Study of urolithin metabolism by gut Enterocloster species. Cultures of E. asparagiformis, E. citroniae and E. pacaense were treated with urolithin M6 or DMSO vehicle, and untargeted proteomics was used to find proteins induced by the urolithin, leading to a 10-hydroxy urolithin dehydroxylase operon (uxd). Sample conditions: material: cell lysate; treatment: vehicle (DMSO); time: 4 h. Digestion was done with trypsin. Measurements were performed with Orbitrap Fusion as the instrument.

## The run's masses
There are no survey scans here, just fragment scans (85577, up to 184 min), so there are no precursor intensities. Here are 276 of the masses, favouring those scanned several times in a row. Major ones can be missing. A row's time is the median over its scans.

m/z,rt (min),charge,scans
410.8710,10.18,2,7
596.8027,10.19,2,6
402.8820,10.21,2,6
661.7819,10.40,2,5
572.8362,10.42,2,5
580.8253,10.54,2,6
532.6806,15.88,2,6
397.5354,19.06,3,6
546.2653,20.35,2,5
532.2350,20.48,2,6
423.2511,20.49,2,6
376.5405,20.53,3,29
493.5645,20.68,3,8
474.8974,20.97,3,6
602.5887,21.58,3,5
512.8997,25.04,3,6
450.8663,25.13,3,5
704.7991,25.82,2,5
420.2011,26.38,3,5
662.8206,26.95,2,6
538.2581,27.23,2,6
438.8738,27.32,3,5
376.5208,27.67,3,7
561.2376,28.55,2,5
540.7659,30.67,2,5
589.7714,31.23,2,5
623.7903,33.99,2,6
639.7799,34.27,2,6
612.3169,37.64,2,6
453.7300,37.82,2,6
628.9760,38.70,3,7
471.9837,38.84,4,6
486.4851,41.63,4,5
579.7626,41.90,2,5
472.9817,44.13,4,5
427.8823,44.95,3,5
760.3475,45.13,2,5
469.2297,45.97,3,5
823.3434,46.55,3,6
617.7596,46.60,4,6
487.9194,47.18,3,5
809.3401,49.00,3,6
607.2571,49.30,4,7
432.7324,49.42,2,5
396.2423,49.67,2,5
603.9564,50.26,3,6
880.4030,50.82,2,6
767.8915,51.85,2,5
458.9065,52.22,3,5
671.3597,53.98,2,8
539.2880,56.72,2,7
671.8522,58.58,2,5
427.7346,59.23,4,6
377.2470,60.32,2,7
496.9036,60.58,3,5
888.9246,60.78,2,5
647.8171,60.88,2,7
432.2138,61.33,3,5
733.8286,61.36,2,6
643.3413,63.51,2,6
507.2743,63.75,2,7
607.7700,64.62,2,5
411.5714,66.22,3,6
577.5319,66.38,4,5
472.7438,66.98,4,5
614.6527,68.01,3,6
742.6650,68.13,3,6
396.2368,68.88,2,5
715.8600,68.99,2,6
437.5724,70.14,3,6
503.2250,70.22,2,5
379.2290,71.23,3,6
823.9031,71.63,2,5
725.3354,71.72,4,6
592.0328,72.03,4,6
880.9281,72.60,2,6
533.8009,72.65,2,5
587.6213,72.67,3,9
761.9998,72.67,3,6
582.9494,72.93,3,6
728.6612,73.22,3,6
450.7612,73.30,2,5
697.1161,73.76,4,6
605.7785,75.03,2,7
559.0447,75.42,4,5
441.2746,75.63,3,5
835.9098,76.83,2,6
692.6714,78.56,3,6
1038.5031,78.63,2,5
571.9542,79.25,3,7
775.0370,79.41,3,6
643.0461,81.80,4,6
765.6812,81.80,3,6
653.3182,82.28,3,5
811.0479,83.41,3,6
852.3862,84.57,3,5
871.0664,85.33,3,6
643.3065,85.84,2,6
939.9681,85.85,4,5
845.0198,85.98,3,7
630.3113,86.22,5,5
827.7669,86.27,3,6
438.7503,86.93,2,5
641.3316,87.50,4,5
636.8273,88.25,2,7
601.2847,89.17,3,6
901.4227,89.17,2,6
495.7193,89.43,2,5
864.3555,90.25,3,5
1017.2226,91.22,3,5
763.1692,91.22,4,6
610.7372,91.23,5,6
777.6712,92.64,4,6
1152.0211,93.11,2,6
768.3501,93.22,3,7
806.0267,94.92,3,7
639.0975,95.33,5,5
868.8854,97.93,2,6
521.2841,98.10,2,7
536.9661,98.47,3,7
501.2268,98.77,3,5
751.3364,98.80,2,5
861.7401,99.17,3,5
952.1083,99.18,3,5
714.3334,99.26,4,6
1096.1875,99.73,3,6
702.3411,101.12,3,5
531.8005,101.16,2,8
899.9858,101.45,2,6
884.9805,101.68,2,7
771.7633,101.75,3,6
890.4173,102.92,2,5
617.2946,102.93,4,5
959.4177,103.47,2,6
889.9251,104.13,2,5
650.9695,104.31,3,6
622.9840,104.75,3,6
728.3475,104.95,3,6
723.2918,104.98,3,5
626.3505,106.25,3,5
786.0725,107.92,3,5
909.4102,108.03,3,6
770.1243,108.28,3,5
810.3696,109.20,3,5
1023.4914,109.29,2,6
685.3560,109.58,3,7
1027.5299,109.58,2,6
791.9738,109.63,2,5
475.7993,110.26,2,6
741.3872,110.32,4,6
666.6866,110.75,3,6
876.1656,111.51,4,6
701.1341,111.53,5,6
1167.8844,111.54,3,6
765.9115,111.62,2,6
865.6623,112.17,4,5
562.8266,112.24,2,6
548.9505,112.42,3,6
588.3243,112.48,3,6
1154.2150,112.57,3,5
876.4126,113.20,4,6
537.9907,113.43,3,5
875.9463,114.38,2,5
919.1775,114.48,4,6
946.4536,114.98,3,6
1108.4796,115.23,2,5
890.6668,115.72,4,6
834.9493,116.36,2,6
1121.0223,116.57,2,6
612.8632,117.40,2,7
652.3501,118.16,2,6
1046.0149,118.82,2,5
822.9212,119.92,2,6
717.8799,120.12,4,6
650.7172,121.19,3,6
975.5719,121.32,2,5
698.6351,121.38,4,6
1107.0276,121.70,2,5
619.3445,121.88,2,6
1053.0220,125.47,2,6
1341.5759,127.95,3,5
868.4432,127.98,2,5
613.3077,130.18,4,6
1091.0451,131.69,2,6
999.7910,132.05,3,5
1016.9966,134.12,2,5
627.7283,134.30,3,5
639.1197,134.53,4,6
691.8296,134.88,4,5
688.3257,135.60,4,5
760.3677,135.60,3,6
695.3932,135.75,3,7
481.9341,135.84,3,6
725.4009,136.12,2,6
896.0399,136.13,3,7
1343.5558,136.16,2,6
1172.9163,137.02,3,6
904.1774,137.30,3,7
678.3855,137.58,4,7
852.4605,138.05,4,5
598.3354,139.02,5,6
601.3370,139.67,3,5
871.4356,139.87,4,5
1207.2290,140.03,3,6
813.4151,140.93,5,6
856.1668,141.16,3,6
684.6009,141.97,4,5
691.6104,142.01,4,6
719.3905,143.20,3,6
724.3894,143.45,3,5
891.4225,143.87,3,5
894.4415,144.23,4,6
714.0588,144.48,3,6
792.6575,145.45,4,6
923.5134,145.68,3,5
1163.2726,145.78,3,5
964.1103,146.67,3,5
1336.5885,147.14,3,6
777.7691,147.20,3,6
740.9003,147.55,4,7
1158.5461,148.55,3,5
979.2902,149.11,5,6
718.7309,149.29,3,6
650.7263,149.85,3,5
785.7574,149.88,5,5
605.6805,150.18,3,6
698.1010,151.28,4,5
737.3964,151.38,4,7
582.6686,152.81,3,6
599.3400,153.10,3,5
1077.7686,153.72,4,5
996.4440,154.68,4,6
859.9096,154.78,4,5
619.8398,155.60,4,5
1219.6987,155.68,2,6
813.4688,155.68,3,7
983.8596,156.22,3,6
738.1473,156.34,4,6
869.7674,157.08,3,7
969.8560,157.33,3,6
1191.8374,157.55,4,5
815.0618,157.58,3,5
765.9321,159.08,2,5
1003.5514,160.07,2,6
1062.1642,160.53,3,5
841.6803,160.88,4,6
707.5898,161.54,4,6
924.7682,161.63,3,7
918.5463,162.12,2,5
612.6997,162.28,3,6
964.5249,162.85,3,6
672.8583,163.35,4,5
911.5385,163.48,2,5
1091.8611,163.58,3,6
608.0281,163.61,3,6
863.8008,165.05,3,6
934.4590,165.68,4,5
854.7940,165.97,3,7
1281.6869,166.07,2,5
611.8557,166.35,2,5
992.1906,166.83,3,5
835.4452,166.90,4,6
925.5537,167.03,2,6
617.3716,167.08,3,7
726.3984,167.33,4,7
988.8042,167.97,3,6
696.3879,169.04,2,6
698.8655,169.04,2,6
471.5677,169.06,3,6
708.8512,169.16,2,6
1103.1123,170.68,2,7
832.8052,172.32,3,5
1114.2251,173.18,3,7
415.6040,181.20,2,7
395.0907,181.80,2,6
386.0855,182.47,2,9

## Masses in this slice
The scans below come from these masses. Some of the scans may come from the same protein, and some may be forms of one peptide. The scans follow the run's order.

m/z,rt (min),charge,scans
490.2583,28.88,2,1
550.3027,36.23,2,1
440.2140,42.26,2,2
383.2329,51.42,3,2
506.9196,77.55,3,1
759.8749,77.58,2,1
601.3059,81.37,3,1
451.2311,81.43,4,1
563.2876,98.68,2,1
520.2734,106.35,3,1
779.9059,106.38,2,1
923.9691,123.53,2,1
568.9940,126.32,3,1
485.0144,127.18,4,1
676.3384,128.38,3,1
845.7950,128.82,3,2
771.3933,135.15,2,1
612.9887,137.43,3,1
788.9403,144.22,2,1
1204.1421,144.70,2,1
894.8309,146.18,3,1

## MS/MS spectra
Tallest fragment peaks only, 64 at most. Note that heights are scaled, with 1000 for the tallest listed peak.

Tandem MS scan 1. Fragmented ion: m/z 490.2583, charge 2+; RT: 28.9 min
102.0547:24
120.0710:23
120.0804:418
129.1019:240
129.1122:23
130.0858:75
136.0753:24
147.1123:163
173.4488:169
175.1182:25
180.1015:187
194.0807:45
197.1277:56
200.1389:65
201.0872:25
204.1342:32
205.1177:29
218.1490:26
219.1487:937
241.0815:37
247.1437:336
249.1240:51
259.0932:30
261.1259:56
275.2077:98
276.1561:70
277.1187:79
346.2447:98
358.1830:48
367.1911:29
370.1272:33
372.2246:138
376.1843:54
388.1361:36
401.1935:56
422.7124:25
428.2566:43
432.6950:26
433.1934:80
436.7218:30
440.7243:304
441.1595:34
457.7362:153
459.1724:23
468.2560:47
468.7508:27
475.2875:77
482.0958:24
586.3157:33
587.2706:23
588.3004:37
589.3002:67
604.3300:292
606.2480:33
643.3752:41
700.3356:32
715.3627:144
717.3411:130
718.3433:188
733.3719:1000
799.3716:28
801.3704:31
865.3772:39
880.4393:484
Rank 1: VFEEEAKK, very high, 99%
Identified fragments: 147.1123 (y1), 275.2077 (y2), 346.2447 (y3), 475.2875 (y4), 604.3300 (y5), 733.3719 (y6), 367.1911 (y6^2), 880.4393 (y7), 440.7243 (y7^2), 247.1437 (b2), 376.1843 (b3), 129.1019 (y1-18), 130.0858 (y1-17), 586.3157 (y5-18), 715.3627 (y6-18), 219.1487 (a2), 200.1389 (internal AK), 201.0872 (internal EA), 241.0815 (internal EE-18), 249.1240 (internal FE-28), 259.0932 (internal EE), 277.1187 (internal FE), 370.1272 (internal EEE-18), 388.1361 (internal EEE), 459.1724 (internal EEEA), 102.0547 (imm E), 120.0804 (imm F)
Further peaks fit a co-eluting peptide: LM(ox)ESEPAGK, 2+, precursor 489.23. Ions: 204.1342 (y2), 261.1259 (b2), 372.2246 (y4), 588.3004 (y6), 606.2480 (b5), 717.3411 (y7)

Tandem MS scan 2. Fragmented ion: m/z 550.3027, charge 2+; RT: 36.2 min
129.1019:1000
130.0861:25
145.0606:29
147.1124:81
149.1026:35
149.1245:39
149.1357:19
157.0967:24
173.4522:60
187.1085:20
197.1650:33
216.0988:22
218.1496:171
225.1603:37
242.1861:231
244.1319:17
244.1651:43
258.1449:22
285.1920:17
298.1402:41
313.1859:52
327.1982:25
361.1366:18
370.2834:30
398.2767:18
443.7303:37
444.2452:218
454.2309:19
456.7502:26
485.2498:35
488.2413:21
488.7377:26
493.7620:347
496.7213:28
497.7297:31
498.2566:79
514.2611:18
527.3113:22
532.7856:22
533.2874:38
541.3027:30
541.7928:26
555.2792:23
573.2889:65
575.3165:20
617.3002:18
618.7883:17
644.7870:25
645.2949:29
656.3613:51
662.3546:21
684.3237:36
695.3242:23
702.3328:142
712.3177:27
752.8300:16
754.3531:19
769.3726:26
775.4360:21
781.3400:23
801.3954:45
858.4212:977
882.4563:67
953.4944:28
Rank 1: LKGVEEPEAK, very high, 99%
Identified fragments: 147.1124 (y1), 218.1496 (y2), 444.2452 (y4), 573.2889 (y5), 702.3328 (y6), 801.3954 (y7), 858.4212 (y8), 493.7620 (y9^2), 242.1861 (b2), 398.2767 (b4), 656.3613 (b6), 882.4563 (b8), 953.4944 (b9), 129.1019 (y1-18), 130.0861 (y1-17), 555.2792 (y5-18), 684.3237 (y6-18), 485.2498 (y9-17^2), 225.1603 (b2-17), 370.2834 (a4), 541.3027 (parent-18^2), 541.7928 (parent-17^2), 157.0967 (internal GV), 285.1920 (internal KGV), 298.1402 (internal PEA)

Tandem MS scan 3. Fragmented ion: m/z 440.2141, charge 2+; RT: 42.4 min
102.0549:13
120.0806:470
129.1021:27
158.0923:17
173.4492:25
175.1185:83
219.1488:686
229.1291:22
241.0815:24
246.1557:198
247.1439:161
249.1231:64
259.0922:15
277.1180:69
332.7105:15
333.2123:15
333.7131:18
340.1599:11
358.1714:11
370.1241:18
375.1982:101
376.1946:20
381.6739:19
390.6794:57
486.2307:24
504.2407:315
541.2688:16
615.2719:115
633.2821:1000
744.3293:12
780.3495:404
Rank 1: VFEEEAR, very high, 99%
Identified fragments: 175.1185 (y1), 246.1557 (y2), 375.1982 (y3), 504.2407 (y4), 633.2821 (y5), 780.3495 (y6), 390.6794 (y6^2), 247.1439 (b2), 158.0923 (y1-17), 486.2307 (y4-18), 615.2719 (y5-18), 381.6739 (y6-18^2), 358.1714 (b3-18), 219.1488 (a2), 241.0815 (internal EE-18), 249.1231 (internal FE-28), 259.0922 (internal EE), 277.1180 (internal FE), 102.0549 (imm E), 120.0806 (imm F)

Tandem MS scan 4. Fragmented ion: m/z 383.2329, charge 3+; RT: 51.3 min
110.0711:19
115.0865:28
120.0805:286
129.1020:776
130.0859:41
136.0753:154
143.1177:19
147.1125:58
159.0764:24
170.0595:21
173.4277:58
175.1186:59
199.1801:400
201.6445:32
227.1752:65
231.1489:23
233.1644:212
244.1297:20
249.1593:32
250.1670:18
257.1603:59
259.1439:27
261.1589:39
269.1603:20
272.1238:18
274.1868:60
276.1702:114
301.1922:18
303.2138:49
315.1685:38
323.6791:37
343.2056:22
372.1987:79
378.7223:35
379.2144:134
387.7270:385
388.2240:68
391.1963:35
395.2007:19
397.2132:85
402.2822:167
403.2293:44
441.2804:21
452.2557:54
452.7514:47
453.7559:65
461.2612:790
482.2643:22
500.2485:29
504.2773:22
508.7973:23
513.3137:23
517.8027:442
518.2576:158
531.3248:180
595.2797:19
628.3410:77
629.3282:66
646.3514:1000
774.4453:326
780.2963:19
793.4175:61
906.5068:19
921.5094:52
Rank 1: LLFKDEVRK, very high, 99%
Identified fragments: 147.1125 (y1), 303.2138 (y2), 402.2822 (y3), 201.6445 (y3^2), 531.3248 (y4), 646.3514 (y5), 323.6791 (y5^2), 774.4453 (y6), 387.7270 (y6^2), 921.5094 (y7), 461.2612 (y7^2), 517.8027 (y8^2), 227.1752 (b2), 129.1020 (y1-18), 130.0859 (y1-17), 513.3137 (y4-18), 257.1603 (y4-18^2), 628.3410 (y5-18), 629.3282 (y5-17), 315.1685 (y5-17^2), 378.7223 (y6-18^2), 379.2144 (y6-17^2), 452.2557 (y7-18^2), 452.7514 (y7-17^2), 508.7973 (y8-18^2), 199.1801 (a2), 233.1644 (internal LF-28), 244.1297 (internal KD), 261.1589 (internal LF), 276.1702 (internal FK), 391.1963 (internal FKD), 500.2485 (internal DEVR), 504.2773 (internal LFKD), 120.0805 (imm F)

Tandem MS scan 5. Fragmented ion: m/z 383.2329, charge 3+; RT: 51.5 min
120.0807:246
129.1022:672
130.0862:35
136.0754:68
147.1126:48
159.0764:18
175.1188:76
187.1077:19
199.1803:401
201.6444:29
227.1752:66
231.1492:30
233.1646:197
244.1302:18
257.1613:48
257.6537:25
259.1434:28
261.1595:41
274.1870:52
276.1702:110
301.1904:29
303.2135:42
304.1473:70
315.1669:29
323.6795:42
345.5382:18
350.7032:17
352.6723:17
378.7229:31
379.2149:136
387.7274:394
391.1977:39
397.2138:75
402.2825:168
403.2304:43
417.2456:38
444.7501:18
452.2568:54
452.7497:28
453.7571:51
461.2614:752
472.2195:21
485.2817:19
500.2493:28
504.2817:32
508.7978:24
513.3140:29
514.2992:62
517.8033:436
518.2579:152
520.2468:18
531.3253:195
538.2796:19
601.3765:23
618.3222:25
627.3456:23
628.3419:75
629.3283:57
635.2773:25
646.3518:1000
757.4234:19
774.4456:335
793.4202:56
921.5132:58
Same precursor as scan 4 and at about the same time. Recurring here: that scan's y4, y5, y5^2, y6, y6^2, y7, y7^2 and y8^2.
Rank 1: LLFKDEVRK, very high, 99%
Identified fragments: 147.1126 (y1), 303.2135 (y2), 402.2825 (y3), 201.6444 (y3^2), 531.3253 (y4), 646.3518 (y5), 323.6795 (y5^2), 774.4456 (y6), 387.7274 (y6^2), 921.5132 (y7), 461.2614 (y7^2), 517.8033 (y8^2), 345.5382 (y8^3), 227.1752 (b2), 129.1022 (y1-18), 130.0862 (y1-17), 513.3140 (y4-18), 514.2992 (y4-17), 257.1613 (y4-18^2), 257.6537 (y4-17^2), 628.3419 (y5-18), 629.3283 (y5-17), 315.1669 (y5-17^2), 757.4234 (y6-17), 378.7229 (y6-18^2), 379.2149 (y6-17^2), 452.2568 (y7-18^2), 452.7497 (y7-17^2), 508.7978 (y8-18^2), 199.1803 (a2), 233.1646 (internal LF-28), 244.1302 (internal KD), 261.1595 (internal LF), 276.1702 (internal FK), 391.1977 (internal FKD), 500.2493 (internal DEVR), 504.2817 (internal LFKD), 120.0807 (imm F)

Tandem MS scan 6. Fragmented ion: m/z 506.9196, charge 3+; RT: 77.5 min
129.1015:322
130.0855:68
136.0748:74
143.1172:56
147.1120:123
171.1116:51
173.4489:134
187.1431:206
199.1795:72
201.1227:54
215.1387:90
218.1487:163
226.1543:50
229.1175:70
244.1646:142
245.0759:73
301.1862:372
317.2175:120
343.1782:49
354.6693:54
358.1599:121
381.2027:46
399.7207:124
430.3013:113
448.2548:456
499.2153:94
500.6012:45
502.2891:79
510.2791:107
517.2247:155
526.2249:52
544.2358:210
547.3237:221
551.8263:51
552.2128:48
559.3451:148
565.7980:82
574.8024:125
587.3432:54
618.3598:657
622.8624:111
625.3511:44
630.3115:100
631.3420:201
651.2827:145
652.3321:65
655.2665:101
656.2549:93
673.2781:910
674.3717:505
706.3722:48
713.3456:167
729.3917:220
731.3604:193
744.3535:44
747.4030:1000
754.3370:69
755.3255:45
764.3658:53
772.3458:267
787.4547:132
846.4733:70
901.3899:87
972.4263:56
Rank 1: KNEGDEVEAVFGPK, very high, 99%
Identified fragments: 147.1120 (y1), 244.1646 (y2), 301.1862 (y3), 448.2548 (y4), 547.3237 (y5), 618.3598 (y6), 747.4030 (y7), 846.4733 (y8), 544.2358 (b5), 673.2781 (b6), 772.3458 (b7), 901.3899 (b8), 972.4263 (b9), 129.1015 (y1-18), 130.0855 (y1-17), 226.1543 (y2-18), 729.3917 (y7-18), 526.2249 (b5-18), 655.2665 (b6-18), 656.2549 (b6-17), 754.3370 (b7-18), 755.3255 (b7-17), 744.3535 (a7), 143.1172 (internal AV-28), 171.1116 (internal AV), 201.1227 (internal EV-28), 229.1175 (internal EV), 245.0759 (internal DE), 358.1599 (internal EVE)

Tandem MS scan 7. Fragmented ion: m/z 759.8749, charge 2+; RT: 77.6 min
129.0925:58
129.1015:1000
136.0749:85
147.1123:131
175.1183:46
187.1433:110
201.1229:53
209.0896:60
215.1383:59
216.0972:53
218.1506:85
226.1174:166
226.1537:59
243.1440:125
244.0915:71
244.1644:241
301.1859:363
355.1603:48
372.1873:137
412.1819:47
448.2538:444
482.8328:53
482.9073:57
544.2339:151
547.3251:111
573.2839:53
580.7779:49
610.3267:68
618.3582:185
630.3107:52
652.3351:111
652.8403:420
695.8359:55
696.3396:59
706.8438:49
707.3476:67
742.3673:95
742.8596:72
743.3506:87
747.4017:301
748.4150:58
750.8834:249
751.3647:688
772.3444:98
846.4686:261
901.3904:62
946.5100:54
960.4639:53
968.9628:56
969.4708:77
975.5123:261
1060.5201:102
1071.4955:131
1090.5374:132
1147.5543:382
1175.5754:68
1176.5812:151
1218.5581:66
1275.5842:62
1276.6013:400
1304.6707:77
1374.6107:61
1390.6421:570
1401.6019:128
Same neutral mass as scan 6, in a different charge state and at about the same time. The peaks in common include scan 6's y1, y2, y3, y4, y5, y6, y7 and y8.
Rank 1: KNEGDEVEAVFGPK, very high, 99%
Identified fragments: 147.1123 (y1), 244.1644 (y2), 301.1859 (y3), 448.2538 (y4), 547.3251 (y5), 618.3582 (y6), 747.4017 (y7), 846.4686 (y8), 975.5123 (y9), 1090.5374 (y10), 1147.5543 (y11), 1276.6013 (y12), 1390.6421 (y13), 243.1440 (b2), 372.1873 (b3), 544.2339 (b5), 772.3444 (b7), 901.3904 (b8), 1071.4955 (b10), 1218.5581 (b11), 1275.5842 (b12), 129.1015 (y1-18), 226.1537 (y2-18), 226.1174 (b2-17), 355.1603 (b3-17), 412.1819 (b4-17), 751.3647 (parent-17^2), 216.0972 (internal NE-28), 244.0915 (internal NE)

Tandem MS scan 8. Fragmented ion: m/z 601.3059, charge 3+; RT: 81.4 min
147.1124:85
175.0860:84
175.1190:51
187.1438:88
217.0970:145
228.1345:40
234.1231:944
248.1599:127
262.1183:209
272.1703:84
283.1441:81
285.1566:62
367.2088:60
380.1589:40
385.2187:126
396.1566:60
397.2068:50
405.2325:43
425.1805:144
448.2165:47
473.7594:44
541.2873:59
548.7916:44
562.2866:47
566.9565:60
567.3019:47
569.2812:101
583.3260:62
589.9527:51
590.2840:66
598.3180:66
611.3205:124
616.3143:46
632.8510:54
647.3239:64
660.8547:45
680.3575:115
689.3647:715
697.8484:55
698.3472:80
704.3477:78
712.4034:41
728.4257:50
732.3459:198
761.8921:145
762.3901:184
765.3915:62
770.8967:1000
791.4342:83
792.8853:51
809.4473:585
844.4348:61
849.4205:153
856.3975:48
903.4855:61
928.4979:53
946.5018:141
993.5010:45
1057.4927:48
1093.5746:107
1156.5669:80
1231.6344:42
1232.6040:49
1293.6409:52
Rank 1: NFYGVQFHPEVVHTK, very high, 99%
Identified fragments: 147.1124 (y1), 248.1599 (y2), 385.2187 (y3), 712.4034 (y6), 809.4473 (y7), 405.2325 (y7^2), 946.5018 (y8), 473.7594 (y8^2), 1093.5746 (y9), 611.3205 (y10^2), 660.8547 (y11^2), 689.3647 (y12^2), 770.8967 (y13^2), 844.4348 (y14^2), 262.1183 (b2), 425.1805 (b3), 856.3975 (b7), 367.2088 (y3-18), 791.4342 (y7-18), 928.4979 (y8-18), 680.3575 (y12-18^2), 761.8921 (y13-18^2), 762.3901 (y13-17^2), 234.1231 (a2), 228.1345 (internal VQ), 285.1566 (internal GVQ), 448.2165 (internal YGVQ)

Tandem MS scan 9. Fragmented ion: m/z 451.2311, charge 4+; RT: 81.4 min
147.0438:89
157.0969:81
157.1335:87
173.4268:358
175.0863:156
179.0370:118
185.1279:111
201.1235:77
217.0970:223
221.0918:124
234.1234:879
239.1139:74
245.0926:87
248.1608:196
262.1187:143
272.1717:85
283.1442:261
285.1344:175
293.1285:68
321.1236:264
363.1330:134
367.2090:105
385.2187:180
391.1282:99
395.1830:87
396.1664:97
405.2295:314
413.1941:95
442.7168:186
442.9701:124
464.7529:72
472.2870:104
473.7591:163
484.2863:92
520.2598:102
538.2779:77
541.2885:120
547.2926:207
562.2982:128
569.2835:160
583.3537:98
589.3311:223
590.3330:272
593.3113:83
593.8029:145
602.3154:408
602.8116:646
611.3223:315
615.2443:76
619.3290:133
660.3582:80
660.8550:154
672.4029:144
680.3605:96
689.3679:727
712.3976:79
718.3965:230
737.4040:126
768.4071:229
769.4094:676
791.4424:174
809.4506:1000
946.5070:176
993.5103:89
The same neutral mass as scan 8, at another charge and at about the same time. Shared peaks include that scan's y6, y7, y7^2, y8, y8^2, y10^2, y11^2 and y12^2.
Rank 1: NFYGVQFHPEVVHTK, very high, 99%
Identified fragments: 248.1608 (y2), 385.2187 (y3), 484.2863 (y4), 583.3537 (y5), 712.3976 (y6), 809.4506 (y7), 405.2295 (y7^2), 946.5070 (y8), 473.7591 (y8^2), 547.2926 (y9^2), 611.3223 (y10^2), 660.8550 (y11^2), 689.3679 (y12^2), 262.1187 (b2), 367.2090 (y3-18), 791.4424 (y7-18), 464.7529 (y8-18^2), 602.3154 (y10-18^2), 602.8116 (y10-17^2), 680.3605 (y12-18^2), 245.0926 (b2-17), 234.1234 (a2), 157.0969 (internal GV), 221.0918 (internal YG), 239.1139 (internal HT), 285.1344 (internal FH), 413.1941 (internal QFH), 562.2982 (internal PEVVH)

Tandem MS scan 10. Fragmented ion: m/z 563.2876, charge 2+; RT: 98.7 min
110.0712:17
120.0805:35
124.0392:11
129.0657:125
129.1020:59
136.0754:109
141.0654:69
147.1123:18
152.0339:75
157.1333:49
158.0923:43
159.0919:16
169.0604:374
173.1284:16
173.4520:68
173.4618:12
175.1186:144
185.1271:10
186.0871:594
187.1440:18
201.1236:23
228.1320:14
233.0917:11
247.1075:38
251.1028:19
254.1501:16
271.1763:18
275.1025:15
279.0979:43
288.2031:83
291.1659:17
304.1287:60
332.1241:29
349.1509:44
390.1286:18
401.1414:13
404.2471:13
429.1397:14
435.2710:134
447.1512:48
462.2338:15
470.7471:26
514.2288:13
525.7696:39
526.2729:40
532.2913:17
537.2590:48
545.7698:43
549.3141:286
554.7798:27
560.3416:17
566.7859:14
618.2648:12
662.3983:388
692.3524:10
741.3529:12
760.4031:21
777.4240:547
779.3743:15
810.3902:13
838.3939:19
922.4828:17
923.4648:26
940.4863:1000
Rank 1: GQYDLNFIR, very high, 99%
Identified fragments: 175.1186 (y1), 288.2031 (y2), 435.2710 (y3), 549.3141 (y4), 662.3983 (y5), 777.4240 (y6), 940.4863 (y7), 470.7471 (y7^2), 186.0871 (b2), 349.1509 (b3), 271.1763 (y2-17), 532.2913 (y4-17), 760.4031 (y6-17), 922.4828 (y7-18), 923.4648 (y7-17), 462.2338 (y7-17^2), 525.7696 (y8-18^2), 169.0604 (b2-17), 332.1241 (b3-17), 447.1512 (b4-17), 158.0923 (a2), 554.7798 (parent-17^2), 228.1320 (internal LN), 251.1028 (internal YD-28), 279.0979 (internal YD), 120.0805 (imm F), 136.0754 (imm Y), 526.2729 (y8-18^2+i)

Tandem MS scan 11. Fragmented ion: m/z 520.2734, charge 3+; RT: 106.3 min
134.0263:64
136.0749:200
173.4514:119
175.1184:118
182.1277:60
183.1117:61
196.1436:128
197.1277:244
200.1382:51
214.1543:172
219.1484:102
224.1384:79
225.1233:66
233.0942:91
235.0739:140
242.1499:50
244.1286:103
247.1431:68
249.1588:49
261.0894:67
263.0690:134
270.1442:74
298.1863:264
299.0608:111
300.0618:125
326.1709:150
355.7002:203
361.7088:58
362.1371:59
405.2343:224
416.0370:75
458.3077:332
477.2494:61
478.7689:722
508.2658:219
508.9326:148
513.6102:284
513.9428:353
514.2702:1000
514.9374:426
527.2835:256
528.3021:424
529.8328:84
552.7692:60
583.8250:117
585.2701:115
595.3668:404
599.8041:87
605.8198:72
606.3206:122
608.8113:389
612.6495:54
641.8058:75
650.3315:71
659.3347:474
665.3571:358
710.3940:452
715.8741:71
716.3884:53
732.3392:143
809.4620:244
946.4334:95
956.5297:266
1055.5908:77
Rank 1: QLTC[+58.0055]VFVDHGLLR, high, 90%
Identified fragments: 175.1184 (y1), 458.3077 (y4), 595.3668 (y5), 298.1863 (y5^2), 710.3940 (y6), 355.7002 (y6^2), 809.4620 (y7), 405.2343 (y7^2), 956.5297 (y8), 478.7689 (y8^2), 1055.5908 (y9), 528.3021 (y9^2), 608.8113 (y10^2), 659.3347 (y11^2), 715.8741 (y12^2), 242.1499 (b2), 599.8041 (y10-18^2), 650.3315 (y11-18^2), 224.1384 (b2-18), 225.1233 (b2-17), 326.1709 (b3-17), 585.2701 (b5-18), 732.3392 (b6-18), 946.4334 (b8-18), 214.1543 (a2), 514.2702 (parent-18^3), 219.1484 (internal VF-28), 233.0942 (internal C[+58.0055]V-28), 235.0739 (internal TC[+58.0055]-28), 247.1431 (internal VF), 261.0894 (internal C[+58.0055]V), 263.0690 (internal TC[+58.0055]), 362.1371 (internal TC[+58.0055]V)

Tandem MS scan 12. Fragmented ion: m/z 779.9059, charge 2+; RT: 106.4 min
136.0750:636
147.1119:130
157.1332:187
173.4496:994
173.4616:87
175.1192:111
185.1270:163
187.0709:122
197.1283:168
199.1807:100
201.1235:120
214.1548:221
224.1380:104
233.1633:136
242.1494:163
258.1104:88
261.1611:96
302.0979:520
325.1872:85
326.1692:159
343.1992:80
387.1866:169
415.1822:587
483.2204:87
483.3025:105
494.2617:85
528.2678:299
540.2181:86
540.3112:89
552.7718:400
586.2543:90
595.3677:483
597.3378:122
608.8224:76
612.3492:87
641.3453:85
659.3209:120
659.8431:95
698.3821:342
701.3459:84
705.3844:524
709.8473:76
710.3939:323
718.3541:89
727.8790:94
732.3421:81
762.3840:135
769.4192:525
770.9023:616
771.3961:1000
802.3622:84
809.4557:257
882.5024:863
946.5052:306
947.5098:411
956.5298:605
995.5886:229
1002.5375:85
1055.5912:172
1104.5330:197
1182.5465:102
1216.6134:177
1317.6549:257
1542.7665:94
Same neutral mass as scan 11, in a different charge state and at about the same time. The peaks in common include that scan's b2, y1, y5, y6, y7, y8 and y9.
Rank 1: QLTC[+58.0055]VFVDHGLLR, high, 90%
Identified fragments: 175.1192 (y1), 595.3677 (y5), 710.3939 (y6), 809.4557 (y7), 956.5298 (y8), 1055.5912 (y9), 1216.6134 (y10), 1317.6549 (y11), 242.1494 (b2), 343.1992 (b3), 224.1380 (b2-18), 325.1872 (b3-18), 326.1692 (b3-17), 586.2543 (b5-17), 732.3421 (b6-18), 214.1548 (a2), 770.9023 (parent-18^2), 771.3961 (parent-17^2)

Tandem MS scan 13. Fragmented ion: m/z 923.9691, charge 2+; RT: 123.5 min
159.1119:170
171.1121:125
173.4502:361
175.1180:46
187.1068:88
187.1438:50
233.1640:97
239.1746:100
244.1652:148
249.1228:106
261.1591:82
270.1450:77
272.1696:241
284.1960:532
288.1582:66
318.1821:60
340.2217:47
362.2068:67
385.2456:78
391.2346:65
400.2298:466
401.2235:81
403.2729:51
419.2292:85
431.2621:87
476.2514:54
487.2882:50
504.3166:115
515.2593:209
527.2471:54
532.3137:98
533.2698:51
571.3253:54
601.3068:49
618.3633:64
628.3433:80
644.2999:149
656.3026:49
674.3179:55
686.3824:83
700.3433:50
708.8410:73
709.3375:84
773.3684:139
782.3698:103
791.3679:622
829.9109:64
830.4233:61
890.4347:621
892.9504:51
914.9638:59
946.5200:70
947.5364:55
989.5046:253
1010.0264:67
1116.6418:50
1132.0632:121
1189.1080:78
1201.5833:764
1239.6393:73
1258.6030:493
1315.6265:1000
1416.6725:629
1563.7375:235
Rank 1: GIIFTGGPDVVFEDGAPR, very high, 99%
Identified fragments: 175.1180 (y1), 272.1696 (y2), 400.2298 (y4), 515.2593 (y5), 644.2999 (y6), 791.3679 (y7), 890.4347 (y8), 989.5046 (y9), 1201.5833 (y11), 1258.6030 (y12), 1315.6265 (y13), 1416.6725 (y14), 708.8410 (y14^2), 1563.7375 (y15), 782.3698 (y15^2), 171.1121 (b2), 284.1960 (b3), 431.2621 (b4), 532.3137 (b5), 829.9109 (y16-18^2), 571.3253 (b6-18), 628.3433 (b7-18), 403.2729 (a4), 504.3166 (a5), 914.9638 (parent-18^2), 233.1640 (internal IF-28), 249.1228 (internal FT), 261.1591 (internal IF), 362.2068 (internal IFT), 419.2292 (internal IFTG), 709.3375 (y14^2+i)

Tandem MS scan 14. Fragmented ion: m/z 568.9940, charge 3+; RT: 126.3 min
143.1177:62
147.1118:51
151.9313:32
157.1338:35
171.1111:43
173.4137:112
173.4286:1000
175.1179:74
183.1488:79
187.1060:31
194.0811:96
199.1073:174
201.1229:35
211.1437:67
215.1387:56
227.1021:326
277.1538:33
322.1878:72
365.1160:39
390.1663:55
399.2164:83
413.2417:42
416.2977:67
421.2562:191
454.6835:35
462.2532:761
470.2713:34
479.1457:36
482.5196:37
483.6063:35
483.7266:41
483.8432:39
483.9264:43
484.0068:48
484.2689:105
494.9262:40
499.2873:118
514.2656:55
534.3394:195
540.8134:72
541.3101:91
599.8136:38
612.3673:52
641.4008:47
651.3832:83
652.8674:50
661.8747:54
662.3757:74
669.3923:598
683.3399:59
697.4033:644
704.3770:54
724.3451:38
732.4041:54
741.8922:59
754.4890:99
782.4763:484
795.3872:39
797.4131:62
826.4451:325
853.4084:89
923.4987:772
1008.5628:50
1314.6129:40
Rank 1: KAGLELGIPEYLVFR, very high, 99%
Identified fragments: 175.1179 (y1), 322.1878 (y2), 421.2562 (y3), 534.3394 (y4), 697.4033 (y5), 826.4451 (y6), 923.4987 (y7), 462.2532 (y7^2), 483.6063 (y12^3), 499.2873 (b5), 612.3673 (b6), 669.3923 (b7), 782.4763 (b8), 1008.5628 (b10), 651.3832 (b7-18), 641.4008 (a7), 143.1177 (internal GL-28), 171.1111 (internal GL), 183.1488 (internal IP-28), 199.1073 (internal PE-28), 211.1437 (internal IP), 227.1021 (internal PE), 277.1538 (internal YL), 390.1663 (internal PEY), 413.2417 (internal GLEL)

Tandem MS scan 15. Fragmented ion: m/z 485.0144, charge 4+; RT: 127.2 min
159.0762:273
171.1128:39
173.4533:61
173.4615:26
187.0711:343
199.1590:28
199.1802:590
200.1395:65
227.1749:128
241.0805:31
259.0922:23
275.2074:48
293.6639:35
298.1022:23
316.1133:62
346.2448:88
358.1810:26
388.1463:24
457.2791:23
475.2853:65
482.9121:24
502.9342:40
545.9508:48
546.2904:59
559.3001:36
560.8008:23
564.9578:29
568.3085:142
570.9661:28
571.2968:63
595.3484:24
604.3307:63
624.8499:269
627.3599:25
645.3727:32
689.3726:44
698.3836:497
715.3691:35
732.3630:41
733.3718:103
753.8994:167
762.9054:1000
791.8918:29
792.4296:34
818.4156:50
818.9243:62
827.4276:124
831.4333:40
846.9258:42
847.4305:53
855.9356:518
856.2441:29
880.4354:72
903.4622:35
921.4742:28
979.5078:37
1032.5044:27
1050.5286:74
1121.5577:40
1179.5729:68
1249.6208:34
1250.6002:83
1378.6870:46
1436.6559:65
Against scan 1, the neutral mass is about 957.53 Da heavier. The peaks in common include that scan's y2, y3, y4, y5, y6 and y7.
Rank 1: IIGEEFIRVFEEEAKK, very high, 99%
Identified fragments: 275.2074 (y2), 346.2448 (y3), 475.2853 (y4), 604.3307 (y5), 733.3718 (y6), 880.4354 (y7), 979.5078 (y8), 568.3085 (y9^2), 624.8499 (y10^2), 698.3836 (y11^2), 762.9054 (y12^2), 827.4276 (y13^2), 855.9356 (y14^2), 570.9661 (y14^3), 227.1749 (b2), 457.2791 (y4-18), 293.6639 (y5-18^2), 358.1810 (y6-18^2), 559.3001 (y9-18^2), 689.3726 (y11-18^2), 753.8994 (y12-18^2), 818.4156 (y13-18^2), 846.9258 (y14-18^2), 847.4305 (y14-17^2), 199.1802 (a2), 159.0762 (internal GE-28), 171.1128 (internal IG), 187.0711 (internal GE), 200.1395 (internal AK), 241.0805 (internal EE-18), 259.0922 (internal EE), 298.1022 (internal GEE-18), 316.1133 (internal GEE), 818.9243 (y13-18^2+i)

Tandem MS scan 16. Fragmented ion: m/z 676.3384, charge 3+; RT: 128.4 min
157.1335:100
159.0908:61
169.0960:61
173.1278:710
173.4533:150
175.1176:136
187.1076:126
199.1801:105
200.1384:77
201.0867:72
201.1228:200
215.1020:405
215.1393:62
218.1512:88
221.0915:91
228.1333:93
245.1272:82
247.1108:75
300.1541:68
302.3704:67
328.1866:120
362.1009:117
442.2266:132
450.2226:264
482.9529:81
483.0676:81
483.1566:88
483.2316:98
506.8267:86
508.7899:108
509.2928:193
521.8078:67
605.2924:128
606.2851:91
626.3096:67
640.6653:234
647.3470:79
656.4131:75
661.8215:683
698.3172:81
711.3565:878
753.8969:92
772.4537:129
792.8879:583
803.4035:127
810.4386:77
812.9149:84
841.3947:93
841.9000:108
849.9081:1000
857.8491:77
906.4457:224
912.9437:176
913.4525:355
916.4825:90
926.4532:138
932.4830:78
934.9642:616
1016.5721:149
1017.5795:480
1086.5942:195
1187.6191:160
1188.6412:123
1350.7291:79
Rank 1: none found

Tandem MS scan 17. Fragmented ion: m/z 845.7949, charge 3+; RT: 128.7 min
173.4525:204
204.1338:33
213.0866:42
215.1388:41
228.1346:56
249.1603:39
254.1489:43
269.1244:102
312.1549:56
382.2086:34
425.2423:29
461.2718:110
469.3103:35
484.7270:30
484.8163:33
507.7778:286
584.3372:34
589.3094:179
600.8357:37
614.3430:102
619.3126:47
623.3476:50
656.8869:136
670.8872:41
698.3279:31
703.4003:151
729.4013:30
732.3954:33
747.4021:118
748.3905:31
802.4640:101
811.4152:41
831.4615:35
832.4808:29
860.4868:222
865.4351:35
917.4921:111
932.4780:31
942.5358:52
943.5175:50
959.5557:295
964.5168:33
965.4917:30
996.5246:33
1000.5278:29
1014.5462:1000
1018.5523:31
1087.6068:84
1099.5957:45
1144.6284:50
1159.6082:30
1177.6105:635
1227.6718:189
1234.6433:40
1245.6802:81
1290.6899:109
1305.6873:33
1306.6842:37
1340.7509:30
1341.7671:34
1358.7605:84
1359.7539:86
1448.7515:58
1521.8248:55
Rank 1: KIGAVDYLVQGTIYPDVIESGLGK, very high, 99%
Identified fragments: 204.1338 (y2), 461.2718 (y5), 703.4003 (y7), 802.4640 (y8), 917.4921 (y9), 1014.5462 (y10), 507.7778 (y10^2), 1177.6105 (y11), 589.3094 (y11^2), 1290.6899 (y12), 1448.7515 (y14), 469.3103 (b5), 584.3372 (b6), 747.4021 (b7), 860.4868 (b8), 959.5557 (b9), 1087.6068 (b10), 1144.6284 (b11), 1245.6802 (b12), 623.3476 (b12^2), 1358.7605 (b13), 1521.8248 (b14), 996.5246 (y10-18), 1159.6082 (y11-18), 729.4013 (b7-18), 942.5358 (b9-17), 1227.6718 (b12-18), 614.3430 (b12-18^2), 1340.7509 (b13-18), 670.8872 (b13-18^2), 964.5168 (b18-18^2), 213.0866 (internal PD), 215.1388 (internal TI), 228.1346 (internal VQ), 312.1549 (internal PDV), 1359.7539 (b13+i)

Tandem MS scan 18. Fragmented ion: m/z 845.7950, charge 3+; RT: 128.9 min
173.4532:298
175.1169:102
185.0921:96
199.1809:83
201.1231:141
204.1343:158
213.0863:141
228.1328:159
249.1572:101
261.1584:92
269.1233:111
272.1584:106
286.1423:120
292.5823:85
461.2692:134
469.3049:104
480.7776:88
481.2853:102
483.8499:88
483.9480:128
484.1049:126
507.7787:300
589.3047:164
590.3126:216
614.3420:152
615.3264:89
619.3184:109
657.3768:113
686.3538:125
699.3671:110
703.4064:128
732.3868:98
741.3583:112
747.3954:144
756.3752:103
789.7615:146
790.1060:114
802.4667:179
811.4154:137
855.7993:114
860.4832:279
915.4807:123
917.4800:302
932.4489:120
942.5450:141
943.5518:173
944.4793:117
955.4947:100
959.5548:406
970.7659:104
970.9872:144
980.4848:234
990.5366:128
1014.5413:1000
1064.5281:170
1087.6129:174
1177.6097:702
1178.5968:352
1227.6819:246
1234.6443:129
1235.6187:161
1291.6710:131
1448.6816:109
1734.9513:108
Same precursor as scan 17 and at about the same time. Shared peaks include scan 17's y5, y7, y8, y9, y10, y10^2, y11 and y11^2.
Rank 1: KIGAVDYLVQGTIYPDVIESGLGK, very high, 99%
Identified fragments: 204.1343 (y2), 461.2692 (y5), 590.3126 (y6), 703.4064 (y7), 802.4667 (y8), 917.4800 (y9), 1014.5413 (y10), 507.7787 (y10^2), 1177.6097 (y11), 589.3047 (y11^2), 469.3049 (b5), 747.3954 (b7), 860.4832 (b8), 959.5548 (b9), 1087.6129 (b10), 1227.6819 (b12-18), 614.3420 (b12-18^2), 185.0921 (internal PD-28), 213.0863 (internal PD), 228.1328 (internal VQ), 272.1584 (internal GTI)

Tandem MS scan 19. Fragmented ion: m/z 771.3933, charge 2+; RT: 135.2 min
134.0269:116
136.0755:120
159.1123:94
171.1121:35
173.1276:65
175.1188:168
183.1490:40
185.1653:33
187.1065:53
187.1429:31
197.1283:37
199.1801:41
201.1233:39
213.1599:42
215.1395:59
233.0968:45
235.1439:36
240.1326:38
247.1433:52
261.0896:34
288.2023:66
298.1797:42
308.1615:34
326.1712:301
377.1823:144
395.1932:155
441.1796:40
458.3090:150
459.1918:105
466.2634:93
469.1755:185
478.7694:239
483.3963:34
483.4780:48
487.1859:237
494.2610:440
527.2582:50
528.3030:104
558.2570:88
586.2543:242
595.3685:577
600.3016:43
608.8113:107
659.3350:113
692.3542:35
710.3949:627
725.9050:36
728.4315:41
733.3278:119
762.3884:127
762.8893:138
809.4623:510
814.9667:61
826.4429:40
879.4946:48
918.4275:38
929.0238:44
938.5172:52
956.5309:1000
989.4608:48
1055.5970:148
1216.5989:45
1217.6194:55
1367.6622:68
Compared with scan 12, the neutral mass is about 17.03 Da lighter. The peaks in common include scan 12's y1, y5, y6, y7, y8 and y9. Moved by the same mass: scan 12's b3 to 326.1712.
Rank 1: [-17.0265]-QLTC[+58.0055]VFVDHGLLR, high, 90%
Identified fragments: 175.1188 (y1), 288.2023 (y2), 458.3090 (y4), 595.3685 (y5), 710.3949 (y6), 809.4623 (y7), 956.5309 (y8), 478.7694 (y8^2), 1055.5970 (y9), 528.3030 (y9^2), 608.8113 (y10^2), 659.3350 (y11^2), 326.1712 (b3), 487.1859 (b4), 586.2543 (b5), 733.3278 (b6), 1367.6622 (b12), 938.5172 (y8-18), 600.3016 (y10-17^2), 308.1615 (b3-18), 469.1755 (b4-18), 197.1283 (a2), 298.1797 (a3), 459.1918 (a4), 558.2570 (a5), 762.3884 (parent-18^2), 171.1121 (internal GL), 187.1429 (internal LT-28), 215.1395 (internal LT), 233.0968 (internal C[+58.0055]V-28), 247.1433 (internal VF), 261.0896 (internal C[+58.0055]V), 762.8893 (parent-18^2+i)

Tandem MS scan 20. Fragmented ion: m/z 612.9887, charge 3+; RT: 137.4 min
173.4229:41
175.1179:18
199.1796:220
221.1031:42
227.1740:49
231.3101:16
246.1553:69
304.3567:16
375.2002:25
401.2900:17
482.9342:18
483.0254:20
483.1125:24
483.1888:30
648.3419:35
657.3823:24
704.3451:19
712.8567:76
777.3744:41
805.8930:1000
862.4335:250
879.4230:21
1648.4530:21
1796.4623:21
Compared with scan 3, this peptide measures about 957.53 Da heavier. Recurring here: that scan's y1, y2 and y3.
Rank 1: IIGEEFIRVFEEEAR, very high, 99%
Identified fragments: 175.1179 (y1), 246.1553 (y2), 375.2002 (y3), 879.4230 (y7), 648.3419 (y10^2), 712.8567 (y11^2), 777.3744 (y12^2), 805.8930 (y13^2), 862.4335 (y14^2), 227.1740 (b2), 704.3451 (y11-17^2), 199.1796 (a2)

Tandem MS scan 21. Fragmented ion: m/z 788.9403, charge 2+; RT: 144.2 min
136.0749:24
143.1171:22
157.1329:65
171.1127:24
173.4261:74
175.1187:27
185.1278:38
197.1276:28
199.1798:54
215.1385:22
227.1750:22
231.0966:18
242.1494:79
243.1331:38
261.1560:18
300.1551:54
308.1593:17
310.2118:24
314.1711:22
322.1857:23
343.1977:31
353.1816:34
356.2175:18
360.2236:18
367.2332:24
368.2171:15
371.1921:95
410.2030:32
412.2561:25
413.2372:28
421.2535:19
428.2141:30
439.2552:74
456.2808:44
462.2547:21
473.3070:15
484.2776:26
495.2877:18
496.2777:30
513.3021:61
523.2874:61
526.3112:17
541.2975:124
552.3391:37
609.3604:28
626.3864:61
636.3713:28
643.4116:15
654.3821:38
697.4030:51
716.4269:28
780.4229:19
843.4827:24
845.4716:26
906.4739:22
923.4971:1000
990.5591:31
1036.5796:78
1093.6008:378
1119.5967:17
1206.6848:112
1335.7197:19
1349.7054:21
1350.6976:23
Against scan 14, this peptide measures about 128.09 Da lighter. Shared peaks include scan 14's y1, y2, y3, y5, y7 and y7^2. Shifted by that mass: scan 14's b5 to 371.1921 (b4 here), b6 to 484.2776 (b5 here), b7 to 541.2975 (b6 here), b8 to 654.3821 (b7 here).
Rank 1: AGLELGIPEYLVFR, very high, 99%
Identified fragments: 175.1187 (y1), 322.1857 (y2), 421.2535 (y3), 697.4030 (y5), 923.4971 (y7), 462.2547 (y7^2), 1036.5796 (y8), 1093.6008 (y9), 1206.6848 (y10), 1335.7197 (y11), 242.1494 (b3), 371.1921 (b4), 484.2776 (b5), 541.2975 (b6), 654.3821 (b7), 906.4739 (y7-17), 353.1816 (b4-18), 523.2874 (b6-18), 636.3713 (b7-18), 343.1977 (a4), 456.2808 (a5), 513.3021 (a6), 626.3864 (a7), 780.4229 (parent-17^2), 143.1171 (internal GL-28), 171.1127 (internal GL), 215.1385 (internal LE-28), 243.1331 (internal LE), 300.1551 (internal GLE), 356.2175 (internal LEL), 413.2372 (internal GLEL), 136.0749 (imm Y)

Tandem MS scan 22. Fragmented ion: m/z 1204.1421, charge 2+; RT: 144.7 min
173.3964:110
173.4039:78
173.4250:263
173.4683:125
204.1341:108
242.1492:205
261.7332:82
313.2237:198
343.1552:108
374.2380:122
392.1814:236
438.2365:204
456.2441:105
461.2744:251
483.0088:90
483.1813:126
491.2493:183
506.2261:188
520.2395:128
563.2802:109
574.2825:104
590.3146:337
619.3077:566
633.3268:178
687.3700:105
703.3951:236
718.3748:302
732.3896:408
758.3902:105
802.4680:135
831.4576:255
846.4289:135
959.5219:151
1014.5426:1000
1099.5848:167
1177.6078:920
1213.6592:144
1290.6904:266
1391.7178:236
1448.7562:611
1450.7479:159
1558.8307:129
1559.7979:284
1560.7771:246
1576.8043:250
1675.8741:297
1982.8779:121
Relative to scan 17, this peptide measures about 128.09 Da lighter. Recurring here: scan 17's y2, y5, y7, y8, y10, y11, y12 and y14. Moved by the same mass: that scan's b6 to 456.2441 (b5 here), b7 to 619.3077 (b6 here), b8 to 732.3896 (b7 here), b9 to 831.4576 (b8 here), b10 to 959.5219 (b9 here).
Rank 1: IGAVDYLVQGTIYPDVIESGLGK, very high, 99%
Identified fragments: 204.1341 (y2), 374.2380 (y4), 461.2744 (y5), 590.3146 (y6), 703.3951 (y7), 802.4680 (y8), 1014.5426 (y10), 1177.6078 (y11), 1290.6904 (y12), 1448.7562 (y14), 1576.8043 (y15), 1675.8741 (y16), 242.1492 (b3), 456.2441 (b5), 619.3077 (b6), 732.3896 (b7), 831.4576 (b8), 959.5219 (b9), 687.3700 (y13-18^2), 1559.7979 (y15-17), 438.2365 (b5-18), 1099.5848 (b11-18), 392.1814 (internal DYL), 491.2493 (internal VDYL)

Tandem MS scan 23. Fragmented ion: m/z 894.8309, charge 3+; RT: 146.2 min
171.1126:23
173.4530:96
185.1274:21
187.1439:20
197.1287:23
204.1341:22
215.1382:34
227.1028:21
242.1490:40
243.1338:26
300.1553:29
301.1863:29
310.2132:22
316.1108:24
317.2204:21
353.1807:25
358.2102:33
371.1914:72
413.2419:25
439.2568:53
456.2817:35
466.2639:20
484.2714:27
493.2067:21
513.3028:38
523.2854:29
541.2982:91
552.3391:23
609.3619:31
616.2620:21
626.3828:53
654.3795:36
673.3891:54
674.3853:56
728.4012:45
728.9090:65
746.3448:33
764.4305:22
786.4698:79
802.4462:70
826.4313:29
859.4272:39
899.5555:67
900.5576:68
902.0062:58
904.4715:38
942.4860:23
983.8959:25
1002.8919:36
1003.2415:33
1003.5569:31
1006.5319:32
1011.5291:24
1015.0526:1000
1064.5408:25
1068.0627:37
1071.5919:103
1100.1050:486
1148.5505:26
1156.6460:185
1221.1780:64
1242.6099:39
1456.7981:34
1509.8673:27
Against scan 21, the neutral mass is about 1105.60 Da heavier. Recurring here: scan 21's b3, b4, b5, b6 and b7. Shifted by that mass, divided by the ion's charge: scan 21's y7^2 to 1015.0526 (y18^2 here).
Rank 1: AGLELGIPEYLVFRQPFPGPGLGVR, high, 90%
Identified fragments: 902.0062 (y16^2), 1015.0526 (y18^2), 1071.5919 (y19^2), 1100.1050 (y20^2), 1221.1780 (y22^2), 242.1490 (b3), 371.1914 (b4), 484.2714 (b5), 541.2982 (b6), 654.3795 (b7), 1006.5319 (y18-17^2), 353.1807 (b4-18), 466.2639 (b5-18), 523.2854 (b6-18), 456.2817 (a5), 513.3028 (a6), 626.3828 (a7), 171.1126 (internal GL), 215.1382 (internal LE-28), 227.1028 (internal PE), 243.1338 (internal LE), 300.1553 (internal GLE), 413.2419 (internal GLEL)

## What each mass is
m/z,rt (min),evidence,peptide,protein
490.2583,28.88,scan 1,VFEEEAKK,guaA
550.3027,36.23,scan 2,LKGVEEPEAK,guaA
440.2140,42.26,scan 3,VFEEEAR,a variant or close relative of guaA
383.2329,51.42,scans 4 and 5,LLFKDEVRK,guaA
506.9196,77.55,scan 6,KNEGDEVEAVFGPK,a variant or close relative of guaA
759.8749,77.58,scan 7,KNEGDEVEAVFGPK,a variant or close relative of guaA
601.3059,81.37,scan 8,NFYGVQFHPEVVHTK,guaA
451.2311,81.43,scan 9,NFYGVQFHPEVVHTK,guaA
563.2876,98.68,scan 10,GQYDLNFIR,guaA
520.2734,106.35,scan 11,QLTC[+58.0055]VFVDHGLLR,guaA
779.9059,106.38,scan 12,QLTC[+58.0055]VFVDHGLLR,guaA
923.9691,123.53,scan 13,GIIFTGGPDVVFEDGAPR,guaA
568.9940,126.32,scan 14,KAGLELGIPEYLVFR,guaA
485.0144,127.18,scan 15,IIGEEFIRVFEEEAKK,guaA
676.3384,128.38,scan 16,no label,-
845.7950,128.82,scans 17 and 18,KIGAVDYLVQGTIYPDVIESGLGK,guaA
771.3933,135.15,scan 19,[-17.0265]-QLTC[+58.0055]VFVDHGLLR,guaA
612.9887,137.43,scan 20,IIGEEFIRVFEEEAR,a variant or close relative of guaA
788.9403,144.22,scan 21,AGLELGIPEYLVFR,guaA
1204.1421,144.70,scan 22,IGAVDYLVQGTIYPDVIESGLGK,guaA
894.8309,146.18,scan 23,AGLELGIPEYLVFRQPFPGPGLGVR,guaA

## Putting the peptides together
- Scans 1, 2, 3, 4, 5, 6, 7, 8, 9, 10, 11, 12, 13, 14, 15, 17, 18, 19, 20, 21, 22 and 23: 16 peptides of GMP synthase [glutamine-hydrolyzing] (guaA, A0ABV1D092, Enterocloster hominis) or of its close relatives.